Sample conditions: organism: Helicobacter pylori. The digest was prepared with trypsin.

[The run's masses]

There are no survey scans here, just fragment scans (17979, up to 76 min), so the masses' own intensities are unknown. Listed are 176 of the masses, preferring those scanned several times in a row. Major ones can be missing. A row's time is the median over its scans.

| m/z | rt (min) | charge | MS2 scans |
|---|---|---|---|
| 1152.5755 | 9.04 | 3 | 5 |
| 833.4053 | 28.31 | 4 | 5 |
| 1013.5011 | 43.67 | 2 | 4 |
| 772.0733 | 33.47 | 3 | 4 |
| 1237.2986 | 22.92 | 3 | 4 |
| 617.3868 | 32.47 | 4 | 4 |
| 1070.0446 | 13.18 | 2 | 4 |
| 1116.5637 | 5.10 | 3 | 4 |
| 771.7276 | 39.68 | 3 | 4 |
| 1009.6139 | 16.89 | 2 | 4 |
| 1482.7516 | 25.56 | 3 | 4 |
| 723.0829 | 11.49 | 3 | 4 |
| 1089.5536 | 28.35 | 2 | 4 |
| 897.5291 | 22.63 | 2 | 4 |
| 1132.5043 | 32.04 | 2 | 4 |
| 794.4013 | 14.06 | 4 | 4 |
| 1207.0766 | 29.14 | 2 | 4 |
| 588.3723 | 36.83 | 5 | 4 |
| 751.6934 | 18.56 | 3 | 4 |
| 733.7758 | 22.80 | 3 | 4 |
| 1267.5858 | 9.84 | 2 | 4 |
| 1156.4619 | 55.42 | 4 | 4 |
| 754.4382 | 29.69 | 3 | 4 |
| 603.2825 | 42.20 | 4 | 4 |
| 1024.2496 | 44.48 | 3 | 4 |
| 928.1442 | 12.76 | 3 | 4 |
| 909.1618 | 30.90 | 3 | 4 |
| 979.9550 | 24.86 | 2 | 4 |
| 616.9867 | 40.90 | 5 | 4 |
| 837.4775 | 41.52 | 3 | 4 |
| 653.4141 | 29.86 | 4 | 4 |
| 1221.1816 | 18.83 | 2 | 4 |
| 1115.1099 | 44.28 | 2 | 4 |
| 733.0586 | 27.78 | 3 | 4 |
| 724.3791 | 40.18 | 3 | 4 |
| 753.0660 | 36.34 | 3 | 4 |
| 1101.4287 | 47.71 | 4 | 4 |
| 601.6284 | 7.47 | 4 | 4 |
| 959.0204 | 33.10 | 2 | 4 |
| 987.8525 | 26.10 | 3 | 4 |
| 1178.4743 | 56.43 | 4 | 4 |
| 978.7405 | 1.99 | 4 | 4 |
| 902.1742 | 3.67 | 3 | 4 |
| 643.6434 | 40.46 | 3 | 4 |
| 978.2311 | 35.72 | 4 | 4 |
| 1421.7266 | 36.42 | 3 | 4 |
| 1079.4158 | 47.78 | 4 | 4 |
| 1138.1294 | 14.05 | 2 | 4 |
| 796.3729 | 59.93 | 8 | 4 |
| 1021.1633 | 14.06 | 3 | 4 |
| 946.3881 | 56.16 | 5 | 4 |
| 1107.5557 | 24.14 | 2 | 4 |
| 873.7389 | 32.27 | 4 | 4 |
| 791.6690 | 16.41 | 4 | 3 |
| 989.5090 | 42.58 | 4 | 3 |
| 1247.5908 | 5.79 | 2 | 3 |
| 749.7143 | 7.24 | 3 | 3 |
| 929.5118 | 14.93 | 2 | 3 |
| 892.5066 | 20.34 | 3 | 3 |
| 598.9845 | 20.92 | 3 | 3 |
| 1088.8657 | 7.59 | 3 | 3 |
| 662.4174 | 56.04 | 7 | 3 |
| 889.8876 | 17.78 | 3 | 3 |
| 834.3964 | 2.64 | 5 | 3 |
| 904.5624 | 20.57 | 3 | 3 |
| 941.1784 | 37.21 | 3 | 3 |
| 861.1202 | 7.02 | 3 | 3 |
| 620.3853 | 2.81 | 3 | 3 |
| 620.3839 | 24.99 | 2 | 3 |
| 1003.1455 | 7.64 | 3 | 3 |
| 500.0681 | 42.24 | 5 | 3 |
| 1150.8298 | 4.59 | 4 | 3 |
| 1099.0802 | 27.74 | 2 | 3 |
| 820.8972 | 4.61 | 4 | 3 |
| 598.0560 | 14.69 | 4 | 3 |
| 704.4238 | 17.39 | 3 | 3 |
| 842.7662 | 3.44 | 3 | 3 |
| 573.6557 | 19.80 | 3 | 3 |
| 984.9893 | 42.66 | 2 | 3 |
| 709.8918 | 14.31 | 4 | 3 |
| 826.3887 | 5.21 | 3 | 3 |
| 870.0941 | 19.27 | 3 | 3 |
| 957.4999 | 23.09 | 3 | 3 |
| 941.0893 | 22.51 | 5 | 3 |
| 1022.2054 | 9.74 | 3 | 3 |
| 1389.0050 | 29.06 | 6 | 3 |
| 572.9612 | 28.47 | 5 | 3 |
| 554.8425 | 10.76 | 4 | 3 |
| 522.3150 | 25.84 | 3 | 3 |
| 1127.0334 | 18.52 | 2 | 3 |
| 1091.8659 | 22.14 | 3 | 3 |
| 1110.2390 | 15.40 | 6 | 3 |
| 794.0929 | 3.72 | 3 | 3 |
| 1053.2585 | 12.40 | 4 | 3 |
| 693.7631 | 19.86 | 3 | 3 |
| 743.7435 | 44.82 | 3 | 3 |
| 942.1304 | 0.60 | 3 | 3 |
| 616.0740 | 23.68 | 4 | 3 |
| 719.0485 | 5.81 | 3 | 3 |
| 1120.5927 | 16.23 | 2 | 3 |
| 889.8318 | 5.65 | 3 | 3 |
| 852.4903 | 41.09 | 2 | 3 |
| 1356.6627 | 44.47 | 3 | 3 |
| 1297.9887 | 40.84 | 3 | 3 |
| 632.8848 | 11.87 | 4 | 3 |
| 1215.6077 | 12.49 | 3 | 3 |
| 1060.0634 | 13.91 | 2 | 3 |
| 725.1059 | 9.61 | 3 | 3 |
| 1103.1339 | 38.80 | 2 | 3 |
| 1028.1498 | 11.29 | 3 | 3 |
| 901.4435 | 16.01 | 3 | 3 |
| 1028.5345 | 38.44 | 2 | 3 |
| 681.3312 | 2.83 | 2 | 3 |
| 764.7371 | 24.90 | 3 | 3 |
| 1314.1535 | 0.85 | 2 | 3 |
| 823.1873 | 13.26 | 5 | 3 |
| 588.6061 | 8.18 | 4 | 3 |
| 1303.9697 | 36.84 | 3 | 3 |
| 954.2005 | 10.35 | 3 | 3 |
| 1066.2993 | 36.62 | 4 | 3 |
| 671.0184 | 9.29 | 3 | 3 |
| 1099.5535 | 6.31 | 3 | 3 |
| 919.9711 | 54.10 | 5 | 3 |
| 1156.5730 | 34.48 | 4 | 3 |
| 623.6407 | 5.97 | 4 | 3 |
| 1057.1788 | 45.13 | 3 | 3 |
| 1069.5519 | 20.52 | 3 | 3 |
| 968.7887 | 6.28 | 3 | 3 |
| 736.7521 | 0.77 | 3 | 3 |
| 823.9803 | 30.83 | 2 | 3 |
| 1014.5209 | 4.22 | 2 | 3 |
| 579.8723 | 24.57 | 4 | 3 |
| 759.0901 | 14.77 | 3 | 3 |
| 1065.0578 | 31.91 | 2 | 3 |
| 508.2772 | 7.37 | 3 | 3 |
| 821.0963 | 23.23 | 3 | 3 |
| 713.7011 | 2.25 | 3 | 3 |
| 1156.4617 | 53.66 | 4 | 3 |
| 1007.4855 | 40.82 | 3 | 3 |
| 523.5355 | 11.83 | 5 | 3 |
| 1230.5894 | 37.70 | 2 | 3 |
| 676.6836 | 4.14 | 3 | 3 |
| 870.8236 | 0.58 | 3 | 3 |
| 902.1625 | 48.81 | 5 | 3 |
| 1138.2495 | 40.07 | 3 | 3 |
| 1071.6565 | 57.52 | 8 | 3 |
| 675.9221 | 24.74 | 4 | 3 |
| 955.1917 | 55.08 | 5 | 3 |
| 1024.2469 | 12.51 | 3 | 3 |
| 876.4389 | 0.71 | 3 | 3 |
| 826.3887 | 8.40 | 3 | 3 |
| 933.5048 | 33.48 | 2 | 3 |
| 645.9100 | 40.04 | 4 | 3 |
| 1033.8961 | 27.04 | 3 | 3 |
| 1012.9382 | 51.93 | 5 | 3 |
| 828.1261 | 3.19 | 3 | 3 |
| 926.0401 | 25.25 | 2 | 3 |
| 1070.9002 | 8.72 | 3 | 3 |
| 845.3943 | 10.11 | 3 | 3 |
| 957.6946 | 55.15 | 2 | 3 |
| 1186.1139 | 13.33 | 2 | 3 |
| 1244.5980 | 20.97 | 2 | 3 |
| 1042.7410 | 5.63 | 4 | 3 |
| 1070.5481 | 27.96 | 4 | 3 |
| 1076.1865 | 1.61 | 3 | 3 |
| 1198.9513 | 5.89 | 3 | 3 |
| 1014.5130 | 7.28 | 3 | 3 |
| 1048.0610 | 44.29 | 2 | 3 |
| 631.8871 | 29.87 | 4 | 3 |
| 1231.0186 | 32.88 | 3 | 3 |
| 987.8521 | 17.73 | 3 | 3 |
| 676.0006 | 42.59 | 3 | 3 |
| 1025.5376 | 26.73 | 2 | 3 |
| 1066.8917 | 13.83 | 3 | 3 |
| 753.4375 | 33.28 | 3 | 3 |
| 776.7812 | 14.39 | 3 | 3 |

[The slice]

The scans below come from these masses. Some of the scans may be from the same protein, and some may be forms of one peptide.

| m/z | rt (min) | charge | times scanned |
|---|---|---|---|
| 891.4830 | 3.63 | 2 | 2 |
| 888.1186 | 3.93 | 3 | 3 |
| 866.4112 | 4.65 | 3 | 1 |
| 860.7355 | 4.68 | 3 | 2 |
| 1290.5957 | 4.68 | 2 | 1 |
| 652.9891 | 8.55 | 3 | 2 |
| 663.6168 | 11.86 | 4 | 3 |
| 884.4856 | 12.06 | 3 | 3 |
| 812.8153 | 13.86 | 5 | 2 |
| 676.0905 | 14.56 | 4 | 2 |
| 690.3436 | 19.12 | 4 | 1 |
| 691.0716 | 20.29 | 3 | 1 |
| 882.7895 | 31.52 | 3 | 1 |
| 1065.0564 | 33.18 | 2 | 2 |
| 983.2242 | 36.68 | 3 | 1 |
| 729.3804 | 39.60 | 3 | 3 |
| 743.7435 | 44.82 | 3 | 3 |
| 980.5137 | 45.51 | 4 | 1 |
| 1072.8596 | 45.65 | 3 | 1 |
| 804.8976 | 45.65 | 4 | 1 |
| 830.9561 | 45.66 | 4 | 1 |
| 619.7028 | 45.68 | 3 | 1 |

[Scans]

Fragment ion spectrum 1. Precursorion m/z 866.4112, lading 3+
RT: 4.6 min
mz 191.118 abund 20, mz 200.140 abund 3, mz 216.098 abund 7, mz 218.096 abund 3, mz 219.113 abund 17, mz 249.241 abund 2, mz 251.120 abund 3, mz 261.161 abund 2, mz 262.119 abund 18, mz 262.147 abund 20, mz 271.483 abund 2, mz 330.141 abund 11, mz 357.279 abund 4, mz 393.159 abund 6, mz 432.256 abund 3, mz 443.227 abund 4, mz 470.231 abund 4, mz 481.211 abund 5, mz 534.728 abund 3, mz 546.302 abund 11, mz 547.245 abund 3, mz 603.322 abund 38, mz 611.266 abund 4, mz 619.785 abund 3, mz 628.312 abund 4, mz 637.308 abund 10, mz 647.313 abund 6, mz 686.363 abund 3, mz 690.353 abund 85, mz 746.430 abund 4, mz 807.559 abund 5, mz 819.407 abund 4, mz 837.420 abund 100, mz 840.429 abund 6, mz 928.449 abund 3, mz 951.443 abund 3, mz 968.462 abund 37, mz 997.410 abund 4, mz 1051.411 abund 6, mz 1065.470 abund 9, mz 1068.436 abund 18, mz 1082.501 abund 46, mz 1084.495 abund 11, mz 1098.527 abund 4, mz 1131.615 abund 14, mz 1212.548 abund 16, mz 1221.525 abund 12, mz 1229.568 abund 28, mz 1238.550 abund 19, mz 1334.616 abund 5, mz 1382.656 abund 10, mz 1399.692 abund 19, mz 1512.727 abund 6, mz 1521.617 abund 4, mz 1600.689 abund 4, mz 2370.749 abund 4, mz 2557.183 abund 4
Assignments: 262.15 = y2 +SR, 432.26 = y4 +AV, 546.30 = y5 +N, 603.32 = y6 +G, 690.35 = y7 +S, 837.42 = y8 +F, 219.11 = b2 +AF, 481.21 = b4 +FD, 997.41 = b9, 1068.44 = b10 +A, 1238.55 = b12 +LG, 819.41 = y8-18, 1051.41 = b10-17, 1221.53 = b12-17, 1334.62 = b13-17, 191.12 = a2, 261.16 = int LF, 262.12 = int FN, 330.14 = int SGNA
Rank 1: AFFDSNSNNALGLFNM(ox)FSGNAVSR as its M+1 isotope
Probability: 85%
Source protein: Protein translocase subunit SecY (secY, O25879)

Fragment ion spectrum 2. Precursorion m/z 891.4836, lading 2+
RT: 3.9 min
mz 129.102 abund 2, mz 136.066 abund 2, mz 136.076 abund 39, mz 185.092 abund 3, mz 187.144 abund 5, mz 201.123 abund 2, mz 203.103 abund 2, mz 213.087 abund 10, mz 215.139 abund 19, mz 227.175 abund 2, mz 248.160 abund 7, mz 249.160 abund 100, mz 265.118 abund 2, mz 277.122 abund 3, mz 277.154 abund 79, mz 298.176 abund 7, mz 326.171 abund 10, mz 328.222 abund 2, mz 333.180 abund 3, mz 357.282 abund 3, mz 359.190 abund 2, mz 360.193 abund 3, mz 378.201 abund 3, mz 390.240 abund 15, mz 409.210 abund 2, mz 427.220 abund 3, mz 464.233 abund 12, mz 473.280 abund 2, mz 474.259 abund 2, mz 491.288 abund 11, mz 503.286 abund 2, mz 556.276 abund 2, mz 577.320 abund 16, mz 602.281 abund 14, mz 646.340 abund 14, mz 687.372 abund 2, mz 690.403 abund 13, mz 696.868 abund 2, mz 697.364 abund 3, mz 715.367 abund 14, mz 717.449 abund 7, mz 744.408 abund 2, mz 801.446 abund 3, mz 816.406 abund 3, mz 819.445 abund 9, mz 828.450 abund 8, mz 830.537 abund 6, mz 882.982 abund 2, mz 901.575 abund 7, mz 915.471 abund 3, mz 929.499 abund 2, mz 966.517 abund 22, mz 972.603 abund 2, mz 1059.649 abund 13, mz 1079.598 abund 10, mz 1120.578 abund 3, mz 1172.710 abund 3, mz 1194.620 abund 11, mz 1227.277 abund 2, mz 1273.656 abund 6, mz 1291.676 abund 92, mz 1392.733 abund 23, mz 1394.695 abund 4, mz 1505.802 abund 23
Assignments: 248.16 = y2 +TK, 464.23 = y4 +SE, 577.32 = y5 +L, 690.40 = y6 +I, 819.45 = y7 +E, 966.52 = y8 +F, 1079.60 = y9 +I, 1194.62 = y10 +D, 1291.68 = y11 +P, 646.34 = y11(2+), 1392.73 = y12 +T, 696.87 = y12(2+), 1505.80 = y13 +L, 277.15 = b2 +YI, 390.24 = b3 +L, 491.29 = b4 +T, 129.10 = y1-18, 359.19 = y3-18, 801.45 = y7-18, 1273.66 = y11-18, 744.41 = y13-18(2+), 473.28 = b4-18, 249.16 = a2, 882.98 = p-17(2+), 185.09 = int PD-28, 187.14 = int LT-28, 201.12 = int LS, 213.09 = int PD, 215.14 = int LT, 227.18 = int IL, 326.17 = int PDI, 328.22 = int ILT, 427.22 = int LTPD, 503.29 = int IFEI, 602.28 = int PDIFE, 715.37 = int PDIFEI, 136.08 = imm. Y, 697.36 = y12(2+)+i
Rank 1: YILTPDIFEILSETK
Probability: 99%
Source protein: UTP--glucose-1-phosphate uridylyltransferase (galU, A0A0K9MLR4)

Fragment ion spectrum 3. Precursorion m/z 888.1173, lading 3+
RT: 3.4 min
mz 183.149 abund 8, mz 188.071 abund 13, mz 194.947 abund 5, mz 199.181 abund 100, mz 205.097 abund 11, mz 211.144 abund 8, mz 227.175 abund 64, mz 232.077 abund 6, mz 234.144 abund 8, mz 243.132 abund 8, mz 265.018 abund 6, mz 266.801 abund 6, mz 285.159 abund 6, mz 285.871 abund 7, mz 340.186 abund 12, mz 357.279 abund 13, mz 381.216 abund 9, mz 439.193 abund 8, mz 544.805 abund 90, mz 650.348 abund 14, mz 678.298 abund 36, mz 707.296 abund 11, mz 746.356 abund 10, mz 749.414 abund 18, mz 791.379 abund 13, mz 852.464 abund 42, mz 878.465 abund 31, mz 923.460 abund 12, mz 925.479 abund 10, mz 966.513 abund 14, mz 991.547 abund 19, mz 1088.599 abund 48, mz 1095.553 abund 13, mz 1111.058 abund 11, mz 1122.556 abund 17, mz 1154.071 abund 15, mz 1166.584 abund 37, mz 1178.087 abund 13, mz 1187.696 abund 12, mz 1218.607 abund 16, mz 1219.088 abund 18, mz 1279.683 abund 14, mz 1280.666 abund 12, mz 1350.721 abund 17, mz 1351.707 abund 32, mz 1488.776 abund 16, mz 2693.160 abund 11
Assignments: 234.14 = y2 +SK, 381.22 = y3 +F, 852.46 = y7, 966.51 = y8 +N, 1095.55 = y9 +E, 1166.58 = y10 +A, 1279.68 = y11 +I, 1350.72 = y12 +A, 1154.07 = y20(2+), 1218.61 = y21(2+) +E, 227.18 = b2 +LL, 199.18 = a2
Rank 1: LLESETM(ox)ELLHAIAENPNFLFSK
Probability: 90%
Source protein: CAG pathogenicity island protein 13 (cagS, P97227)

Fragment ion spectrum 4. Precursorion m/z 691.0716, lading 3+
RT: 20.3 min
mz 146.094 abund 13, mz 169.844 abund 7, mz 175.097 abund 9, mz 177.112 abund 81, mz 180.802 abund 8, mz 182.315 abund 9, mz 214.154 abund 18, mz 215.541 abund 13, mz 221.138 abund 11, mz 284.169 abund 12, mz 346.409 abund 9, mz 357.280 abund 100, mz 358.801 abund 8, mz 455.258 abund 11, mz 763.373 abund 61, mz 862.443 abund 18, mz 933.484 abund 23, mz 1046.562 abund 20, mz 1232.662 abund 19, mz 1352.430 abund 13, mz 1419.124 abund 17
Assignments: 284.17 = y2 +HK, 763.37 = y7, 862.44 = y8 +V, 933.48 = y9 +A, 1046.56 = y10 +L, 1232.66 = y12 +SV, 214.15 = a2
Rank 1: QILTGVLLSVLAVSSAYAHK as its M+1 isotope
Probability: 90%
Source protein: Secreted protein involved in flagellar motility (BCM300_01130, A0A238GW57)

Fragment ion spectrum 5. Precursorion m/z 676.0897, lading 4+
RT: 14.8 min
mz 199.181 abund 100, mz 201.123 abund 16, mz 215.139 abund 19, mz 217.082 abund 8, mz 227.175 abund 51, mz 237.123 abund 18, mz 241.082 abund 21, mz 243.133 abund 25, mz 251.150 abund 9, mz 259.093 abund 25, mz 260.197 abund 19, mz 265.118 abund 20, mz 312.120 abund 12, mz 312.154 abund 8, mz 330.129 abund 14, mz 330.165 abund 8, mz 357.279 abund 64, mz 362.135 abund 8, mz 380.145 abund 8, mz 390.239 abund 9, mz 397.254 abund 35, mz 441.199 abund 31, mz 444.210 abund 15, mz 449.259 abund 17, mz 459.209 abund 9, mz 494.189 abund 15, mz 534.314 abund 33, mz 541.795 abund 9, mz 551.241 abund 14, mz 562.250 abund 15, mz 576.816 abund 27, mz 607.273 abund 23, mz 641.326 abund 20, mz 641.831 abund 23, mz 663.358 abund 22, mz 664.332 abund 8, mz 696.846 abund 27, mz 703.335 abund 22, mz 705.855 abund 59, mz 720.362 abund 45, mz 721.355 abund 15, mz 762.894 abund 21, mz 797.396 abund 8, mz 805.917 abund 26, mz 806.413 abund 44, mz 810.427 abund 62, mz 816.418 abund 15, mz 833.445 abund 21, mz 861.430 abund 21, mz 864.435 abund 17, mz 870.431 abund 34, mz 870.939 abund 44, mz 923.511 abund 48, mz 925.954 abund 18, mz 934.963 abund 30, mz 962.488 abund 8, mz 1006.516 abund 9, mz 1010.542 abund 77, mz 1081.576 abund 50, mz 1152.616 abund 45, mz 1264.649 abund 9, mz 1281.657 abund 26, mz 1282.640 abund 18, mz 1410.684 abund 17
Assignments: 260.20 = y2 +IK, 397.25 = y3 +H, 534.31 = y4 +H, 663.36 = y5 +E, 810.43 = y6 +F, 923.51 = y7 +L, 1010.54 = y8 +S, 1081.58 = y9 +A, 1152.62 = y10 +A, 576.82 = y10(2+), 1281.66 = y11 +E, 641.33 = y11(2+), 1410.68 = y12 +E, 705.86 = y12(2+), 805.92 = y14(2+) +SL, 870.43 = y15(2+) +E, 934.96 = y16(2+) +E, 227.18 = b2 +LI, 390.24 = b3 +Y, 720.36 = b6 +TDN, 833.45 = b7 +L, 962.49 = b8 +E, 1264.65 = y11-17, 696.85 = y12-18(2+), 797.40 = y14-17(2+), 861.43 = y15-18(2+), 925.95 = y16-18(2+), 703.34 = b6-17, 816.42 = b7-17, 199.18 = a2, 201.12 = int SL, 215.14 = int LE-28, 217.08 = int TD, 237.12 = int YT-28, 241.08 = int EE-18, 243.13 = int LE, 251.15 = int HI, 259.09 = int EE, 265.12 = int YT, 312.12 = int EEA-18, 312.15 = int ESL-18, 330.13 = int EEA, 330.17 = int ESL, 362.14 = int YTD-18, 380.15 = int YTD, 444.21 = int TDNL, 459.21 = int LEES, 494.19 = int YTDN, 641.83 = y11(2+)+i, 806.41 = y14(2+)+i, 870.94 = y15(2+)+i
Rank 1: LIYTDNLEESLEEAASLFEHHIK
Probability: 99%
Source protein: DNA polymerase III subunit delta (RGC53_05155, A0AAW8XDD6)

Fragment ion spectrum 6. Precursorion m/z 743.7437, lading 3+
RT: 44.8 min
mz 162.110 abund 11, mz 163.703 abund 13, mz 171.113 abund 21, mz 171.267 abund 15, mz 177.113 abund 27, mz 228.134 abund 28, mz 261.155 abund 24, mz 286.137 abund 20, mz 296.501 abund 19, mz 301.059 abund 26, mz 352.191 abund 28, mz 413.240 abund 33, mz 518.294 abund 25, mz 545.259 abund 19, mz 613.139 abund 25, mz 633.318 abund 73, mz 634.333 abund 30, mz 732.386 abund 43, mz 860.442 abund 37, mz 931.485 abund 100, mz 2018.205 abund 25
Assignments: 261.16 = y3 +GGK, 518.29 = y6 +ASV, 633.32 = y7 +D, 732.39 = y8 +V, 860.44 = y9 +Q, 931.49 = y10 +A, 171.11 = b2 +GI, 286.14 = b3 +D, 228.13 = int IN, 413.24 = int IPTT
Rank 1: GIDFINIPTTLLAQVDASVGGK
Probability: 90%
Source protein: 3-dehydroquinate synthase (aroB, P56081)

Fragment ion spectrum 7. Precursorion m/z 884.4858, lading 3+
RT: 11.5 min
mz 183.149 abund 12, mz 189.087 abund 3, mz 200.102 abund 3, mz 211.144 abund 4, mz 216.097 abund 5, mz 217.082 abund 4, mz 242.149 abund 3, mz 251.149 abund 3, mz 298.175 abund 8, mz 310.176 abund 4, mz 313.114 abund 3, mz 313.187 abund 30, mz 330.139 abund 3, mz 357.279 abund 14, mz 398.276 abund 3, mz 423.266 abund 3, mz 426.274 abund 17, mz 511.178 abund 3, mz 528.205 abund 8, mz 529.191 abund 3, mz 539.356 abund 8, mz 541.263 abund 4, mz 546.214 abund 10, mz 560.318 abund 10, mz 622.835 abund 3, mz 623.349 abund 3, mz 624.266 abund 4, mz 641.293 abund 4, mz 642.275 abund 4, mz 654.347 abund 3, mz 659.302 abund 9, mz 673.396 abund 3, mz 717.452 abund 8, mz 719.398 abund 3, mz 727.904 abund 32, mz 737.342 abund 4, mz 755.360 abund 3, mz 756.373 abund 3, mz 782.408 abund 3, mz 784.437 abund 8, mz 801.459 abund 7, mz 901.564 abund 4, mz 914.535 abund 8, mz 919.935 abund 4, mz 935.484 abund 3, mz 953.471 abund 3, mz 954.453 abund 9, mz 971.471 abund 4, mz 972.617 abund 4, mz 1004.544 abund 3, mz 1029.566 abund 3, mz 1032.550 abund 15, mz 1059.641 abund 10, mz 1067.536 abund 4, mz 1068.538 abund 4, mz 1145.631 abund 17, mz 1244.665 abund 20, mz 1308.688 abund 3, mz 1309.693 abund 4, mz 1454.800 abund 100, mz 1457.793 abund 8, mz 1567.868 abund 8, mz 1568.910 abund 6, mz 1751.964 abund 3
Assignments: 310.18 = y2 +YK, 423.27 = y3 +I, 560.32 = y4 +H, 673.40 = y5 +I, 801.46 = y6 +Q, 914.54 = y7 +L, 1029.57 = y8 +D, 1244.67 = y10 +SQ, 622.84 = y10(2+), 1454.80 = y12 +PI, 727.90 = y12(2+), 1567.87 = y13 +I, 784.44 = y13(2+), 217.08 = b2 +DT, 546.21 = b5 +NNT, 659.30 = b6 +L, 971.47 = b9 +IQA, 719.40 = y12-17(2+), 313.11 = b3-18, 528.21 = b5-18, 529.19 = b5-17, 641.29 = b6-18, 642.28 = b6-17, 755.36 = b7-17, 953.47 = b9-18, 954.45 = b9-17, 1067.54 = b10-17, 189.09 = a2, 183.15 = int IP-28, 200.10 = int QA, 211.14 = int IP, 216.10 = int TN, 242.15 = int IQ, 251.15 = int IH, 298.18 = int PIS, 313.19 = int IQA, 330.14 = int TNN, 426.27 = int LIQA, 541.26 = int PISQD, 654.35 = int PISQDL, 1068.54 = b10-17+i
Rank 1: DTNNTLIQALIPISQDLQIHIYK
Probability: 99%
Source protein: a variant or close relative of Metalloendopeptidase like protein (NCTC13338_01021, A0A377IRH3)

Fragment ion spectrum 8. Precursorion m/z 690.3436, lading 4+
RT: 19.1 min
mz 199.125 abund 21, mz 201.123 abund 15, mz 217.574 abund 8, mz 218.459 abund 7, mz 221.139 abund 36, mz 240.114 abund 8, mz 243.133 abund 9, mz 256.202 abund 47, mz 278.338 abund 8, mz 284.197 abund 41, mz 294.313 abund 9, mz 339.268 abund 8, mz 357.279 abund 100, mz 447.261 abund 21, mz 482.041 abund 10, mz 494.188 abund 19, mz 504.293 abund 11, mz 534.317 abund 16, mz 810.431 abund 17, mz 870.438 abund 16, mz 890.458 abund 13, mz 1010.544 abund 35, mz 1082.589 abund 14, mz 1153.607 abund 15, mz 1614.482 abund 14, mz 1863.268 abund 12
Assignments: 534.32 = y4, 810.43 = y6 +FE, 1010.54 = y8 +SL, 870.44 = y15(2+), 284.20 = b2 +(cam)-LI, 447.26 = b3 +Y, 890.46 = b7, 256.20 = a2, 494.19 = int YTDN
Rank 1: (cam)-LIYTDNLEESLEEAASLFEHHIK
Probability: 40%
Source protein: DNA polymerase III subunit delta (RGC53_05155, A0AAW8XDD6), if the peptide is right

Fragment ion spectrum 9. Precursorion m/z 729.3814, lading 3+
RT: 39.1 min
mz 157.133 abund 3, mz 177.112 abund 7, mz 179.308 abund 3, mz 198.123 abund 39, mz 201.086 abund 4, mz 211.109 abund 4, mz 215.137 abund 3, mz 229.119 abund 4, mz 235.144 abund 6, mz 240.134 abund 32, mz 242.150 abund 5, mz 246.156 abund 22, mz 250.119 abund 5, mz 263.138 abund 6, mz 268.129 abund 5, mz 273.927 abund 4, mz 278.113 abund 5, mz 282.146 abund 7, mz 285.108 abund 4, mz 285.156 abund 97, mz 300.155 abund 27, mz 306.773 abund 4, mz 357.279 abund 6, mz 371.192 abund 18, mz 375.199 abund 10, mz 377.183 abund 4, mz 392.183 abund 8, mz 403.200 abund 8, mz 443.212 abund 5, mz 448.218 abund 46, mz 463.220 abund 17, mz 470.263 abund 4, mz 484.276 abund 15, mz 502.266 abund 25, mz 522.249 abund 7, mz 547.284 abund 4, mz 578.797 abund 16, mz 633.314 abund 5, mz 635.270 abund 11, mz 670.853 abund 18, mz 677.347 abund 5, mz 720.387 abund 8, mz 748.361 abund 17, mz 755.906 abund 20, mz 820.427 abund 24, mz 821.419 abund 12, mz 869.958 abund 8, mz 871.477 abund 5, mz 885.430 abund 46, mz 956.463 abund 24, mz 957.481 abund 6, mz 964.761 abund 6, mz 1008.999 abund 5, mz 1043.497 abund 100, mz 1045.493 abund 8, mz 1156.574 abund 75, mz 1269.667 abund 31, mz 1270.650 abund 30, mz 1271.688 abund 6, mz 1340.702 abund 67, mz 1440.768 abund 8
Assignments: 246.16 = y2 +AR, 375.20 = y3 +E, 748.36 = y6 +IME, 885.43 = y7 +H, 443.21 = y7(2+), 956.46 = y8 +A, 1043.50 = y9 +S, 522.25 = y9(2+), 1156.57 = y10 +I, 578.80 = y10(2+), 1269.67 = y11 +L, 1340.70 = y12 +A, 670.85 = y12(2+), 720.39 = y13(2+) +V, 755.91 = y14(2+) +A, 820.43 = y15(2+) +E, 869.96 = y16(2+) +V, 285.16 = b2 +(cam)-LN, 448.22 = b3 +Y, 547.28 = b4 +V, 268.13 = b2-17, 201.09 = int EA, 211.11 = int VE-18, 229.12 = int VE, 235.14 = int YV-28, 242.15 = int AVA, 250.12 = int NY-28, 263.14 = int YV, 278.11 = int NY, 282.15 = int VEA-18, 300.16 = int VEA, 371.19 = int EAVA, 377.18 = int NYV, 392.18 = int YVE, 463.22 = int YVEA
Rank 1: (cam)-LNYVEAVALISAHIMEEAR
Probability: 65%
Source protein: Urease subunit alpha (ureA, Q9ZMZ4), if the peptide is right

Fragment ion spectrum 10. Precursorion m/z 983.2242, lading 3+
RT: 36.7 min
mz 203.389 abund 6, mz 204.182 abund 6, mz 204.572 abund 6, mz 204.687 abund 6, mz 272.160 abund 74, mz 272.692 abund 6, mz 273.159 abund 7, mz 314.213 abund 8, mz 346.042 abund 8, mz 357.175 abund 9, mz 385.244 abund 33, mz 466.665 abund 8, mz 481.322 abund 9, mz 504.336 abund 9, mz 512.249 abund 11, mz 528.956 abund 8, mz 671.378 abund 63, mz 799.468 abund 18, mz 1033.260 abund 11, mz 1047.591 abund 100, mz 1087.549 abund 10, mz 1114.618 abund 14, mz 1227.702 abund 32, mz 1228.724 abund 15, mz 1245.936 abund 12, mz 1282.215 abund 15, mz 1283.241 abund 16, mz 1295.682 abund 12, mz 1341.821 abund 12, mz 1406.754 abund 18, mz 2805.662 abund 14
Assignments: 671.38 = y6, 799.47 = y7 +K, 1114.62 = y10 +MAL, 1227.70 = y11 +L, 1047.59 = y19(2+), 1282.22 = y23(2+), 272.16 = b3 +SAL, 385.24 = b4 +I, 357.18 = int LEN, 512.25 = int PTQNA
Rank 1: SALILENLPTQNALEILMALKPQELGK
Probability: 90%
Source protein: MotE family protein (HK440_02155, A0AAE7AQ87)

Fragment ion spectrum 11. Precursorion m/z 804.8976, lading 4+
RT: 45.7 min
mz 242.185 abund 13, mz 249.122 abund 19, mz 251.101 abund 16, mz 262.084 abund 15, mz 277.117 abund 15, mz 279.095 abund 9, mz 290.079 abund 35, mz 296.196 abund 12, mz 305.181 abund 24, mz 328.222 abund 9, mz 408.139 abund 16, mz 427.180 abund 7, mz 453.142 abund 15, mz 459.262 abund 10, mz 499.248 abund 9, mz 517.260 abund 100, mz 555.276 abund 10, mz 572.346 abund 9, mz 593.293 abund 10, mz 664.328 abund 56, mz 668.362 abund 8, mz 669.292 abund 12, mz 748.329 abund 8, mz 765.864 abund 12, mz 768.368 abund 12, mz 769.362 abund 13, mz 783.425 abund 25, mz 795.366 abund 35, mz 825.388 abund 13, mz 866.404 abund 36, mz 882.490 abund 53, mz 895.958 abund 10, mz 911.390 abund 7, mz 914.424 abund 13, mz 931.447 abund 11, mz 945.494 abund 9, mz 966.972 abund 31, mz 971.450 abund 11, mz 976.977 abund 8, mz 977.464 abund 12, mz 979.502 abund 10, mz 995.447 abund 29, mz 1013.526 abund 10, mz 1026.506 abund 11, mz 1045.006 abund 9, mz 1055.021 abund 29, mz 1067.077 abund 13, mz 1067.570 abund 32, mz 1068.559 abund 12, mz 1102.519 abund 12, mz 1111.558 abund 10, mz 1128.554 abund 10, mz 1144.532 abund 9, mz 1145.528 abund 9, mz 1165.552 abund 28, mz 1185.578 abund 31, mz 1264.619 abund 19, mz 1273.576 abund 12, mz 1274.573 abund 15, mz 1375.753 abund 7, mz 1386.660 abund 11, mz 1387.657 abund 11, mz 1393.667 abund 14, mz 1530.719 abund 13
Assignments: 305.18 = y3 +GTK, 517.26 = y5 +PD, 664.33 = y6 +F, 795.37 = y7 +M, 866.40 = y8 +A, 995.45 = y9 +E, 1165.55 = y11 +GI, 1264.62 = y12 +V, 1393.67 = y13 +E, 1530.72 = y14 +H, 765.86 = y14(2+), 931.45 = y17(2+) +SMI, 1045.01 = y20(2+) +GVA, 1102.52 = y21(2+) +D, 328.22 = b3 +TLL, 783.43 = b7, 882.49 = b8 +V, 1013.53 = b9 +M, 1128.55 = b10 +D, 1185.58 = b11 +G, 593.29 = b11(2+), 976.98 = b18(2+), 1026.51 = b19(2+) +V, 1055.02 = b20(2+) +G, 1111.56 = b21(2+) +I, 499.25 = y5-18, 242.19 = int LK, 427.18 = int PDDV
Rank 1: TLLKPDDVMDGVASMIHEVGIEAMFPDGTK
Probability: 99%
Source protein: Urease subunit alpha (ureA, Q9ZMZ4)
Likely co-fragmented peptide: C(cam)EYPVVYLIEDFIDQNHQK (3+), giving 290.08 = b2, 453.14 = b3, 748.33 = b6, 911.39 = b7, 1144.53 = y9, 1273.58 = y10, 1386.66 = y11

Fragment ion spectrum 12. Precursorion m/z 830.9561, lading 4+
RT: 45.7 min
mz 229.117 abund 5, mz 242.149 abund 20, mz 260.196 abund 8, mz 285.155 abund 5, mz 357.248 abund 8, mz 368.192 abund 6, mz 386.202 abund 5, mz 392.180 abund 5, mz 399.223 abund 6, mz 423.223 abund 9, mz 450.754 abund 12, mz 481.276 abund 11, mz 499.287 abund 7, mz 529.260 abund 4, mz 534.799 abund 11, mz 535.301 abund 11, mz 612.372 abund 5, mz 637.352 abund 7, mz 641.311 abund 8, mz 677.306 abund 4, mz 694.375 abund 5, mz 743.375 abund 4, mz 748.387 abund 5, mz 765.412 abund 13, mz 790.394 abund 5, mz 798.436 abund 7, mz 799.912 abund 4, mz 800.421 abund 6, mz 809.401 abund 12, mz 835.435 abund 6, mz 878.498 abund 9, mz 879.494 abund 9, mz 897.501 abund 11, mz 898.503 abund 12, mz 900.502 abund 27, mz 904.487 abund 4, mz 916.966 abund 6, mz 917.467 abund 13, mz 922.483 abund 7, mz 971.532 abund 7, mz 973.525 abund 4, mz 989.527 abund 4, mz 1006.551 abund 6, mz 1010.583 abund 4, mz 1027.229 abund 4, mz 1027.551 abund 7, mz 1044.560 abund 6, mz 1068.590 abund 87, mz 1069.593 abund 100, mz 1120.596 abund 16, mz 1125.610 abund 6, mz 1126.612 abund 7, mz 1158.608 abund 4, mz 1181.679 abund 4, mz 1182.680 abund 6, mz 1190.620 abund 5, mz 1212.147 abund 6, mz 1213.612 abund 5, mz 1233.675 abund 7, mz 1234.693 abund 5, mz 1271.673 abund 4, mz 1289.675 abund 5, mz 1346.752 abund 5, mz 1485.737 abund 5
Assignments: 423.22 = y3 +FEK, 637.35 = y5 +TI, 765.41 = y6 +Q, 878.50 = y7 +I, 1006.55 = y8 +Q, 1120.60 = y9 +N, 1233.68 = y10 +I, 1346.75 = y11 +L, 904.49 = y15(2+), 1027.23 = y26(3+), 242.15 = b2 +IQ, 897.50 = b8, 1044.56 = b18(2+), 748.39 = y6-17, 989.53 = y8-17, 879.49 = b8-18, 392.18 = int YID, 898.50 = b8+i
Rank 1: IQVSNNLKPYIDKFQDALINQIQTIFEK
Probability: 90%
Source protein: Neuraminyllactose-binding hemagglutinin (C2R72_00370, A0A2T6VYG6)

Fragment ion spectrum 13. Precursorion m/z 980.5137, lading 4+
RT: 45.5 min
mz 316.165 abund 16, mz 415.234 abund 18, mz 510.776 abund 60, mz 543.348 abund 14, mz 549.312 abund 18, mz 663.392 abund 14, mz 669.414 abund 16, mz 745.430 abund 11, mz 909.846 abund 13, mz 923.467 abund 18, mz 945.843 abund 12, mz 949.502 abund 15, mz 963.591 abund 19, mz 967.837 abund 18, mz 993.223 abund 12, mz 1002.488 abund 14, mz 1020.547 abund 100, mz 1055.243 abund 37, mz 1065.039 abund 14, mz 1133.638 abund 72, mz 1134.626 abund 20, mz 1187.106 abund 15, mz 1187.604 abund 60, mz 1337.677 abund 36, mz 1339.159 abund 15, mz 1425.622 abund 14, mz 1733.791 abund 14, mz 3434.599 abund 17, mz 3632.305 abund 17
Assignments: 543.35 = y5, 923.47 = y16(2+), 1065.04 = y19(2+) +AVI, 1187.11 = y21(2+) +PF, 549.31 = b6, 949.50 = b10, 1020.55 = b11 +A, 510.78 = b11(2+), 1133.64 = b12 +L, 1187.60 = b34(3+), 745.43 = b8-18, 316.17 = int PFA, 415.23 = int PFAV
Rank 1: GLGHAILTGEALIGNEPFAVILADDLC(cam)ISHDYPSVLK
Probability: 90%
Source protein: a variant or close relative of UTP--glucose-1-phosphate uridylyltransferase (galU, A0A0K9MLR4)

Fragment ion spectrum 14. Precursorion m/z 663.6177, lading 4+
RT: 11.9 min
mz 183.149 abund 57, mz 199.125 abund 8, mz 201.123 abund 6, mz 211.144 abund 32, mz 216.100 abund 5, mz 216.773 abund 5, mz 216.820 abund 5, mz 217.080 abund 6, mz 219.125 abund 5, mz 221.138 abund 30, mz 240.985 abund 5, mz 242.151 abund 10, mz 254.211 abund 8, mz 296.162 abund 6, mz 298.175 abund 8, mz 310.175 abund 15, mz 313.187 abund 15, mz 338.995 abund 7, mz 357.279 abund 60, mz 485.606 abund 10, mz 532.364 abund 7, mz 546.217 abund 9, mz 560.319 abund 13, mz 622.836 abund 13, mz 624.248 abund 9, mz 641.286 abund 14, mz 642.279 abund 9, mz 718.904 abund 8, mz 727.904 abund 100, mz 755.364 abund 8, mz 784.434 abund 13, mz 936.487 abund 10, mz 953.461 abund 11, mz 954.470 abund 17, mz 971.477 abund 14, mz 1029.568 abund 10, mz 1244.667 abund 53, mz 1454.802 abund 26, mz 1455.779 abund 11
Same neutral mass as scan 7, in a different charge state and at about the same time. Shared peaks include scan 7's y2, y4, y8, y10, y10(2+), y12, y12(2+) and y13(2+).
Assignments: 310.18 = y2 +YK, 560.32 = y4 +HI, 1029.57 = y8, 1244.67 = y10 +SQ, 622.84 = y10(2+), 1454.80 = y12 +PI, 727.90 = y12(2+), 485.61 = y12(3+), 784.43 = y13(2+) +I, 217.08 = b2 +DT, 546.22 = b5 +NNT, 971.48 = b9, 718.90 = y12-18(2+), 641.29 = b6-18, 642.28 = b6-17, 755.36 = b7-17, 953.46 = b9-18, 183.15 = int IP-28, 201.12 = int IS, 211.14 = int IP, 216.10 = int TN, 242.15 = int IQ, 298.18 = int PIS, 313.19 = int IQA
Rank 1: DTNNTLIQALIPISQDLQIHIYK
Probability: 90%
Source protein: a variant or close relative of Metalloendopeptidase like protein (NCTC13338_01021, A0A377IRH3)

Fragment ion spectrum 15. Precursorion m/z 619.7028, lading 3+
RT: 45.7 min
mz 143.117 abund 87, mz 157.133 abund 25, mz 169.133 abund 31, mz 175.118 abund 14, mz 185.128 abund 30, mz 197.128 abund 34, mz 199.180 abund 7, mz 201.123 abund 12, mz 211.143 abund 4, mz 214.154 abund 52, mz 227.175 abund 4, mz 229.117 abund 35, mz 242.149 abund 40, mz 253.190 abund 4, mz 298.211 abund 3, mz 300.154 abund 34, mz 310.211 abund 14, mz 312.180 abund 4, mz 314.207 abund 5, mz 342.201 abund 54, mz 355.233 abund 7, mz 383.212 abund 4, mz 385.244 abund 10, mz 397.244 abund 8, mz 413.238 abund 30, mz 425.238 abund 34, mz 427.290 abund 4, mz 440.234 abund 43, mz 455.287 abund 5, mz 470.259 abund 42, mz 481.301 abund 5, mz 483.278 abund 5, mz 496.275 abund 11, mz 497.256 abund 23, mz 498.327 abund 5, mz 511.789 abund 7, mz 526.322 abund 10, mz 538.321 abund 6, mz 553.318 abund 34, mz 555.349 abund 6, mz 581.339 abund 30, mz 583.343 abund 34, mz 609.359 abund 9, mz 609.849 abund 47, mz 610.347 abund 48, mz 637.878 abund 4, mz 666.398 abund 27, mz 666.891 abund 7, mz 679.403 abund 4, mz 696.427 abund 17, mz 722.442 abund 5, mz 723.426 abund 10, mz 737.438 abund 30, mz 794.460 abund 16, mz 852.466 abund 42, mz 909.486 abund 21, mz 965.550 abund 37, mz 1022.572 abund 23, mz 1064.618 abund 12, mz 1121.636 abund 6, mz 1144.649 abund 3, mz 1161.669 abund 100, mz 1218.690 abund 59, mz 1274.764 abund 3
Assignments: 175.12 = y1 +R, 312.18 = y2 +H, 383.21 = y3 +A, 440.23 = y4 +G, 553.32 = y5 +L, 666.40 = y6 +L, 737.44 = y7 +A, 852.47 = y8 +D, 965.55 = y9 +I, 483.28 = y9(2+), 1064.62 = y10 +V, 1161.67 = y11 +P, 581.34 = y11(2+), 1274.76 = y12 +L, 637.88 = y12(2+), 242.15 = b2 +(cam)-IA, 355.23 = b3 +L, 470.26 = b4 +D, 583.34 = b5 +L, 696.43 = b6 +L, 1144.65 = y11-17, 143.12 = a1, 214.15 = a2, 555.35 = a5, 157.13 = int AL-28, 169.13 = int PV-28, 185.13 = int AL, 197.13 = int PV, 199.18 = int LL-28, 201.12 = int LD-28, 211.14 = int LP, 227.18 = int LL, 229.12 = int LD, 298.21 = int ALL, 300.15 = int ALD, 310.21 = int LPV, 342.20 = int LDL, 413.24 = int ALDL, 425.24 = int PVID, 455.29 = int LDLL, 496.28 = int PVIDA, 609.36 = int PVIDAL
Rank 1: (cam)-IALDLLPVIDALLGAHR
Probability: 70%
Competing matches: IALD(cam)LLPVIDALLGAHR (5%)
Source protein: Protein GrpE (grpE, A0AAE7DTC8), if the peptide is right

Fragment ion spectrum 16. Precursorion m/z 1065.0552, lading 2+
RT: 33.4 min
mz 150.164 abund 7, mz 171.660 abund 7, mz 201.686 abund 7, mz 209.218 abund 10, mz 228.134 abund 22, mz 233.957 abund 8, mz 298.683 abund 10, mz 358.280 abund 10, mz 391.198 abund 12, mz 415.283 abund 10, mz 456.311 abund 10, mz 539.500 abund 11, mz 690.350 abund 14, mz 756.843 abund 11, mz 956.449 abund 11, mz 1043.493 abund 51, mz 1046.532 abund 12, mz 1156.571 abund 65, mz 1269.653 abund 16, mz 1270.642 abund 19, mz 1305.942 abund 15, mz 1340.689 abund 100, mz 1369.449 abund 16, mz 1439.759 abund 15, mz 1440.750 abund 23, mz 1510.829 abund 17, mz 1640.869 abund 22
Assignments: 956.45 = y8, 1043.49 = y9 +S, 1156.57 = y10 +I, 1269.65 = y11 +L, 1340.69 = y12 +A, 1439.76 = y13 +V, 228.13 = b2 +LN, 391.20 = b3 +Y, 690.35 = b6 +VEA, 1440.75 = y13+i
Rank 1: LNYVEAVALISAHIMEEAR
Probability: 99%
Source protein: Urease subunit alpha (ureA, Q9ZMZ4)

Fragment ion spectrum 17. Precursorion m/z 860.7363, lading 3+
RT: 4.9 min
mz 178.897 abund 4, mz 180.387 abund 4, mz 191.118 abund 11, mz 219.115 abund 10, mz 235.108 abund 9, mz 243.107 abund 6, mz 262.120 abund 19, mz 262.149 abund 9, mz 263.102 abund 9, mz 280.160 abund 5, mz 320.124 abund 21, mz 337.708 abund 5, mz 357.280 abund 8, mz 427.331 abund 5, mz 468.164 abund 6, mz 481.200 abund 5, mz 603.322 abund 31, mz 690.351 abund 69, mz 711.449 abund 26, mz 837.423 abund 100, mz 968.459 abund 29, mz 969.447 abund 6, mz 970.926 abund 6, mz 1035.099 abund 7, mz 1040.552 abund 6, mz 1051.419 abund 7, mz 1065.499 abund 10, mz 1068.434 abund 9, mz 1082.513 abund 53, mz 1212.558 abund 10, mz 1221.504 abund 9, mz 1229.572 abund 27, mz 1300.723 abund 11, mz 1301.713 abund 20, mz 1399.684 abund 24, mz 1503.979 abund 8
Assignments: 262.15 = y2 +SR, 603.32 = y6, 690.35 = y7 +S, 837.42 = y8 +F, 968.46 = y9 +M, 1082.51 = y10 +N, 1229.57 = y11 +F, 1399.68 = y13 +GL, 219.12 = b2 +AF, 481.20 = b4 +FD, 1068.43 = b10, 1065.50 = y10-17, 1212.56 = y11-17, 1051.42 = b10-17, 1221.50 = b12-17, 191.12 = a2, 235.11 = int FS, 243.11 = int GNA, 262.12 = int FN, 263.10 = int FD
Rank 1: AFFDSNSNNALGLFNMFSGNAVSR
Probability: 90%
Source protein: Protein translocase subunit SecY (secY, O25879)

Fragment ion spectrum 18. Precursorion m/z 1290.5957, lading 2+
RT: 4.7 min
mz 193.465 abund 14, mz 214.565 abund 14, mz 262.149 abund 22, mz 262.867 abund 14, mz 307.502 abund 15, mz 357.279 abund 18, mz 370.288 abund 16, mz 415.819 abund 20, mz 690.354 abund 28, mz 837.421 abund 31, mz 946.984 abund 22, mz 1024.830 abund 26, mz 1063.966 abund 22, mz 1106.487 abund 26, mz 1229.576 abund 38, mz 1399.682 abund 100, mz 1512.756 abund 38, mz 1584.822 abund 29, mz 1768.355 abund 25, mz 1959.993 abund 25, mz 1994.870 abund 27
Same neutral mass as scan 17, in a different charge state and at about the same time. Shared peaks include that scan's y2, y7, y8, y11 and y13.
Assignments: 262.15 = y2 +SR, 690.35 = y7, 837.42 = y8 +F, 1229.58 = y11 +FNM, 1399.68 = y13 +GL, 1512.76 = y14 +L
Rank 1: AFFDSNSNNALGLFNMFSGNAVSR
Probability: 90%
Source protein: Protein translocase subunit SecY (secY, O25879)

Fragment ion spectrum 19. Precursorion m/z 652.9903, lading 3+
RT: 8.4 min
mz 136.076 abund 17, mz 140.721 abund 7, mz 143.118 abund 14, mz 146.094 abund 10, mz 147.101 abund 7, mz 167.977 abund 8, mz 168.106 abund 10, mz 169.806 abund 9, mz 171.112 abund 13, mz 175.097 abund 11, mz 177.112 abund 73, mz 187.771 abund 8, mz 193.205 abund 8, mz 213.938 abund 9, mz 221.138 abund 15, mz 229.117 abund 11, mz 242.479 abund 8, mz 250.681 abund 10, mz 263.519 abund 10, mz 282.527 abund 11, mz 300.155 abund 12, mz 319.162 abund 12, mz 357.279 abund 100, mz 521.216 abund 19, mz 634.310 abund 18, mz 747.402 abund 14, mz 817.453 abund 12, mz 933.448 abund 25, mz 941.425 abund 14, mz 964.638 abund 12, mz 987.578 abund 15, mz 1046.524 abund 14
Assignments: 319.16 = y3 +GDK, 521.22 = y5 +SD, 634.31 = y6 +L, 747.40 = y7 +L, 933.45 = y9 +AD, 1046.52 = y10 +L, 171.11 = b2 +GI, 143.12 = a2, 300.16 = int LDA, 136.08 = imm. Y
Rank 1: GILDADYYLADLLSDGDK
Probability: 90%
Source protein: Putative CagY like protein (BCM300_01076, A0A238GWA0)

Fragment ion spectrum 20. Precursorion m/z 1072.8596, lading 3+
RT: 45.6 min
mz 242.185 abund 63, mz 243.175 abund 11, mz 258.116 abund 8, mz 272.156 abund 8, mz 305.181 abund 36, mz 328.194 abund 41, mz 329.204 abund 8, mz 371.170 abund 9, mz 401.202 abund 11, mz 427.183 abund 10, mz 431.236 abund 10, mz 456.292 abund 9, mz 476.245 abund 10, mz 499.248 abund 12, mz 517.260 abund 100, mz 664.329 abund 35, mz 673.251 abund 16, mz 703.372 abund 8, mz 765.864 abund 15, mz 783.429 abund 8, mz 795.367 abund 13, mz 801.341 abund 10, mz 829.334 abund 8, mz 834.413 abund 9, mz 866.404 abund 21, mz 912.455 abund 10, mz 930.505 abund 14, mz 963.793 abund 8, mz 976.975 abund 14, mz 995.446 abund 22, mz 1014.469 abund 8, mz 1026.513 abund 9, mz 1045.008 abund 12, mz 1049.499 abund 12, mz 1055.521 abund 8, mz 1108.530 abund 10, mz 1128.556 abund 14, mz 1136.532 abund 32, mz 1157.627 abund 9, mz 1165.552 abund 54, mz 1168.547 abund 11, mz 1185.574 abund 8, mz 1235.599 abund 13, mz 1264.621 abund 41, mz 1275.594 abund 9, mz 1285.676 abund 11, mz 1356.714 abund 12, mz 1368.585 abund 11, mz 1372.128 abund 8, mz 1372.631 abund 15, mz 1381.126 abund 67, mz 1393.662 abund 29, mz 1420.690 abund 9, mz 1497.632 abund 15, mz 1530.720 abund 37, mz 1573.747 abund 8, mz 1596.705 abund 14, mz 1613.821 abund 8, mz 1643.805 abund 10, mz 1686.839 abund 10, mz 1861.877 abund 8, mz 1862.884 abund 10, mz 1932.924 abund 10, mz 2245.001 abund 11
The same neutral mass as scan 11, in a different charge state and at about the same time. Recurring here: scan 11's y8, y9, y11, y12, y13, y14, y14(2+) and y20(2+).
Assignments: 305.18 = y3 +GTK, 517.26 = y5 +PD, 664.33 = y6 +F, 795.37 = y7 +M, 866.40 = y8 +A, 995.45 = y9 +E, 1108.53 = y10 +I, 1165.55 = y11 +G, 1264.62 = y12 +V, 1393.66 = y13 +E, 1530.72 = y14 +H, 765.86 = y14(2+), 1643.81 = y15 +I, 1861.88 = y17 +SM, 1932.92 = y18 +A, 1045.01 = y20(2+) +GV, 1381.13 = y26(2+), 783.43 = b7, 1128.56 = b10 +VMD, 1185.57 = b11 +G, 1573.75 = b15, 1686.84 = b16 +I, 912.46 = b17(2+) +H, 976.98 = b18(2+) +E, 1026.51 = b19(2+) +V, 499.25 = y5-18, 1372.13 = y26-18(2+), 1168.55 = b11-17, 242.19 = int LK, 427.18 = int PDDV, 673.25 = int PDDVMD, 1372.63 = y26-18(2+)+i, 1862.88 = y17+i
Rank 1: TLLKPDDVMDGVASMIHEVGIEAMFPDGTK
Probability: 99%
Source protein: Urease subunit alpha (ureA, Q9ZMZ4)

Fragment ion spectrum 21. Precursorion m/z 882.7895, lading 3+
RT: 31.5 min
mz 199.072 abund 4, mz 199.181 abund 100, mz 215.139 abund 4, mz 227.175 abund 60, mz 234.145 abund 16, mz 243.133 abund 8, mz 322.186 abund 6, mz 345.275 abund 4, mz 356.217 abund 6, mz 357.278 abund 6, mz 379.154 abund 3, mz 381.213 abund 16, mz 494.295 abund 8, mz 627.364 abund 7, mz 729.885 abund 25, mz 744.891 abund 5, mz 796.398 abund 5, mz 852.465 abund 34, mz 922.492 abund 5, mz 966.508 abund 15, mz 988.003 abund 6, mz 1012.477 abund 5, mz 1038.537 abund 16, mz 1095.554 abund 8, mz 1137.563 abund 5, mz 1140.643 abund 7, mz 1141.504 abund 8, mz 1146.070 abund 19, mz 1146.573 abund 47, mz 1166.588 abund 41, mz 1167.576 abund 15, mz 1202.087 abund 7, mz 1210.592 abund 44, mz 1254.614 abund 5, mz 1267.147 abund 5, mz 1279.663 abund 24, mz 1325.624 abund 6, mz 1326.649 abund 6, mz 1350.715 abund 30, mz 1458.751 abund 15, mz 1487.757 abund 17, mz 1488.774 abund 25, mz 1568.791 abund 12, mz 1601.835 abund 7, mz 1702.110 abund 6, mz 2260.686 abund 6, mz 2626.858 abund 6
Relative to scan 3, the neutral mass is about 15.98 Da lighter. Recurring here: that scan's y2, y3, y7, y8, y9, y10, y11 and y12. Shifted by that mass, divided by the ion's charge: scan 3's y20(2+) to 1146.07, y21(2+) to 1210.59.
Assignments: 234.15 = y2 +SK, 381.21 = y3 +F, 494.30 = y4 +L, 852.47 = y7 +PNF, 966.51 = y8 +N, 1095.55 = y9 +E, 1166.59 = y10 +A, 1279.66 = y11 +I, 1350.72 = y12 +A, 1487.76 = y13 +H, 1146.07 = y20(2+), 1210.59 = y21(2+) +E, 1267.15 = y22(2+) +L, 227.18 = b2 +LL, 356.22 = b3 +E, 1137.56 = y20-17(2+), 1202.09 = y21-17(2+), 199.18 = a2, 215.14 = int LE-28, 243.13 = int LE, 322.19 = int LHA, 1146.57 = y20(2+)+i
Rank 1: LLESETMELLHAIAENPNFLFSK
Probability: 99%
Source protein: CAG pathogenicity island protein 13 (cagS, P97227)

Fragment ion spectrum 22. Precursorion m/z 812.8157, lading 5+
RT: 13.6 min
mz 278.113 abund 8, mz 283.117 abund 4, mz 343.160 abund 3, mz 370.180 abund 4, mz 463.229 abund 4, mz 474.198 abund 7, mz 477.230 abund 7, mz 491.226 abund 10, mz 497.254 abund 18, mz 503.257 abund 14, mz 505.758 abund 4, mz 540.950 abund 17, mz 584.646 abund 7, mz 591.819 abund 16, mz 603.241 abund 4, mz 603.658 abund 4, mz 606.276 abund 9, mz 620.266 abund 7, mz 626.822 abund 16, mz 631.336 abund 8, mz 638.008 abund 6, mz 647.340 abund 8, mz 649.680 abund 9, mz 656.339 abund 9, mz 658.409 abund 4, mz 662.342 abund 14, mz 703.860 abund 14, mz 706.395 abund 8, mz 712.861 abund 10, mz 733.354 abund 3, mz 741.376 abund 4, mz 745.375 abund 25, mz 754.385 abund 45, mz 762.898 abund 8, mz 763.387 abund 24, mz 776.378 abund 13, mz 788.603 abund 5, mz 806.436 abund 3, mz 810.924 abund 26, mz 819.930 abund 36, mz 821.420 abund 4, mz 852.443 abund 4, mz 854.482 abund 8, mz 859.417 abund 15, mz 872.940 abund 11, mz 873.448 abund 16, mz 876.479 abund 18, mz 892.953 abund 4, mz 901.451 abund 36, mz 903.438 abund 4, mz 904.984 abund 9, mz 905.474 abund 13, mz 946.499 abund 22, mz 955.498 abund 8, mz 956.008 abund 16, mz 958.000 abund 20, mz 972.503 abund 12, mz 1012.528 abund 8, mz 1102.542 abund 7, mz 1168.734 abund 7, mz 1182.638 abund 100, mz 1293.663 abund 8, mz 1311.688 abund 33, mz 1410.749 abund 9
Assignments: nothing assigned
Rank 1: not identified

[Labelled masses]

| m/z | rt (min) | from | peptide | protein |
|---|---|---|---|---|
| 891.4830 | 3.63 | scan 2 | YILTPDIFEILSETK | galU |
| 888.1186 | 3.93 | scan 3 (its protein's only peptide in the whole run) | LLESETM(ox)ELLHAIAENPNFLFSK | cagS (rests on one peptide) |
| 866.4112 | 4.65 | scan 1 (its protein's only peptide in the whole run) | AFFDSNSNNALGLFNM(ox)FSGNAVSR as its M+1 isotope | secY (rests on one peptide) |
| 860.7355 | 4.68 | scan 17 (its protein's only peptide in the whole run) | AFFDSNSNNALGLFNMFSGNAVSR | secY (rests on one peptide) |
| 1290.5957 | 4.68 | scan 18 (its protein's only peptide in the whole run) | AFFDSNSNNALGLFNMFSGNAVSR | secY (rests on one peptide) |
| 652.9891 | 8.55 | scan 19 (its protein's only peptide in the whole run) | GILDADYYLADLLSDGDK | Putative CagY like protein (A0A238GWA0) (rests on one peptide) |
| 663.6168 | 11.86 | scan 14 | DTNNTLIQALIPISQDLQIHIYK | a variant or close relative of Metalloendopeptidase like protein (A0A377IRH3) |
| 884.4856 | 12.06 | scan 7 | DTNNTLIQALIPISQDLQIHIYK | a variant or close relative of Metalloendopeptidase like protein (A0A377IRH3) |
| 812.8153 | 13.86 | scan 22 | unlabelled | - |
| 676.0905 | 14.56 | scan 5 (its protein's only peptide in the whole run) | LIYTDNLEESLEEAASLFEHHIK | DNA polymerase III subunit delta (A0AAW8XDD6) (rests on one peptide) |
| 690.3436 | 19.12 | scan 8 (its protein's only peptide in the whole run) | (cam)-LIYTDNLEESLEEAASLFEHHIK (only a guess) | DNA polymerase III subunit delta (A0AAW8XDD6), if the peptide is right (rests on one peptide) |
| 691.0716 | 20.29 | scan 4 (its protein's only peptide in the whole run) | QILTGVLLSVLAVSSAYAHK as its M+1 isotope | Secreted protein involved in flagellar motility (A0A238GW57) (rests on one peptide) |
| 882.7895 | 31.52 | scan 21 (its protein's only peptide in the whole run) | LLESETMELLHAIAENPNFLFSK | cagS (rests on one peptide) |
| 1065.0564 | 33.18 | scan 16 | LNYVEAVALISAHIMEEAR | ureA |
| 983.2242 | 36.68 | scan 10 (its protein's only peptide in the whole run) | SALILENLPTQNALEILMALKPQELGK | MotE family protein (A0AAE7AQ87) (rests on one peptide) |
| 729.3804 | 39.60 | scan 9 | (cam)-LNYVEAVALISAHIMEEAR (uncertain) | ureA, if the peptide is right |
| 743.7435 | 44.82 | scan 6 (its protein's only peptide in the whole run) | GIDFINIPTTLLAQVDASVGGK | aroB (rests on one peptide) |
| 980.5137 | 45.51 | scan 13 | GLGHAILTGEALIGNEPFAVILADDLC(cam)ISHDYPSVLK | a variant or close relative of galU |
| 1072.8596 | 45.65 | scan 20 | TLLKPDDVMDGVASMIHEVGIEAMFPDGTK | ureA |
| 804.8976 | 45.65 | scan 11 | TLLKPDDVMDGVASMIHEVGIEAMFPDGTK | ureA |
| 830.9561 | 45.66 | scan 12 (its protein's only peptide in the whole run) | IQVSNNLKPYIDKFQDALINQIQTIFEK | Neuraminyllactose-binding hemagglutinin (A0A2T6VYG6) (rests on one peptide) |
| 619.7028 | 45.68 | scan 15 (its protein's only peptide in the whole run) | (cam)-IALDLLPVIDALLGAHR (uncertain) | grpE, if the peptide is right (rests on one peptide) |

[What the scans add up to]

- Scans 2 and 13: 2 peptides of UTP--glucose-1-phosphate uridylyltransferase (galU, A0A0K9MLR4) or of its close relatives.
- Scans 11, 16 and 20: 2 peptides of Urease subunit alpha (ureA, Q9ZMZ4). These scans cover residues 30-48 and 63-92 of its 238 residues. Scan 9 may belong here too.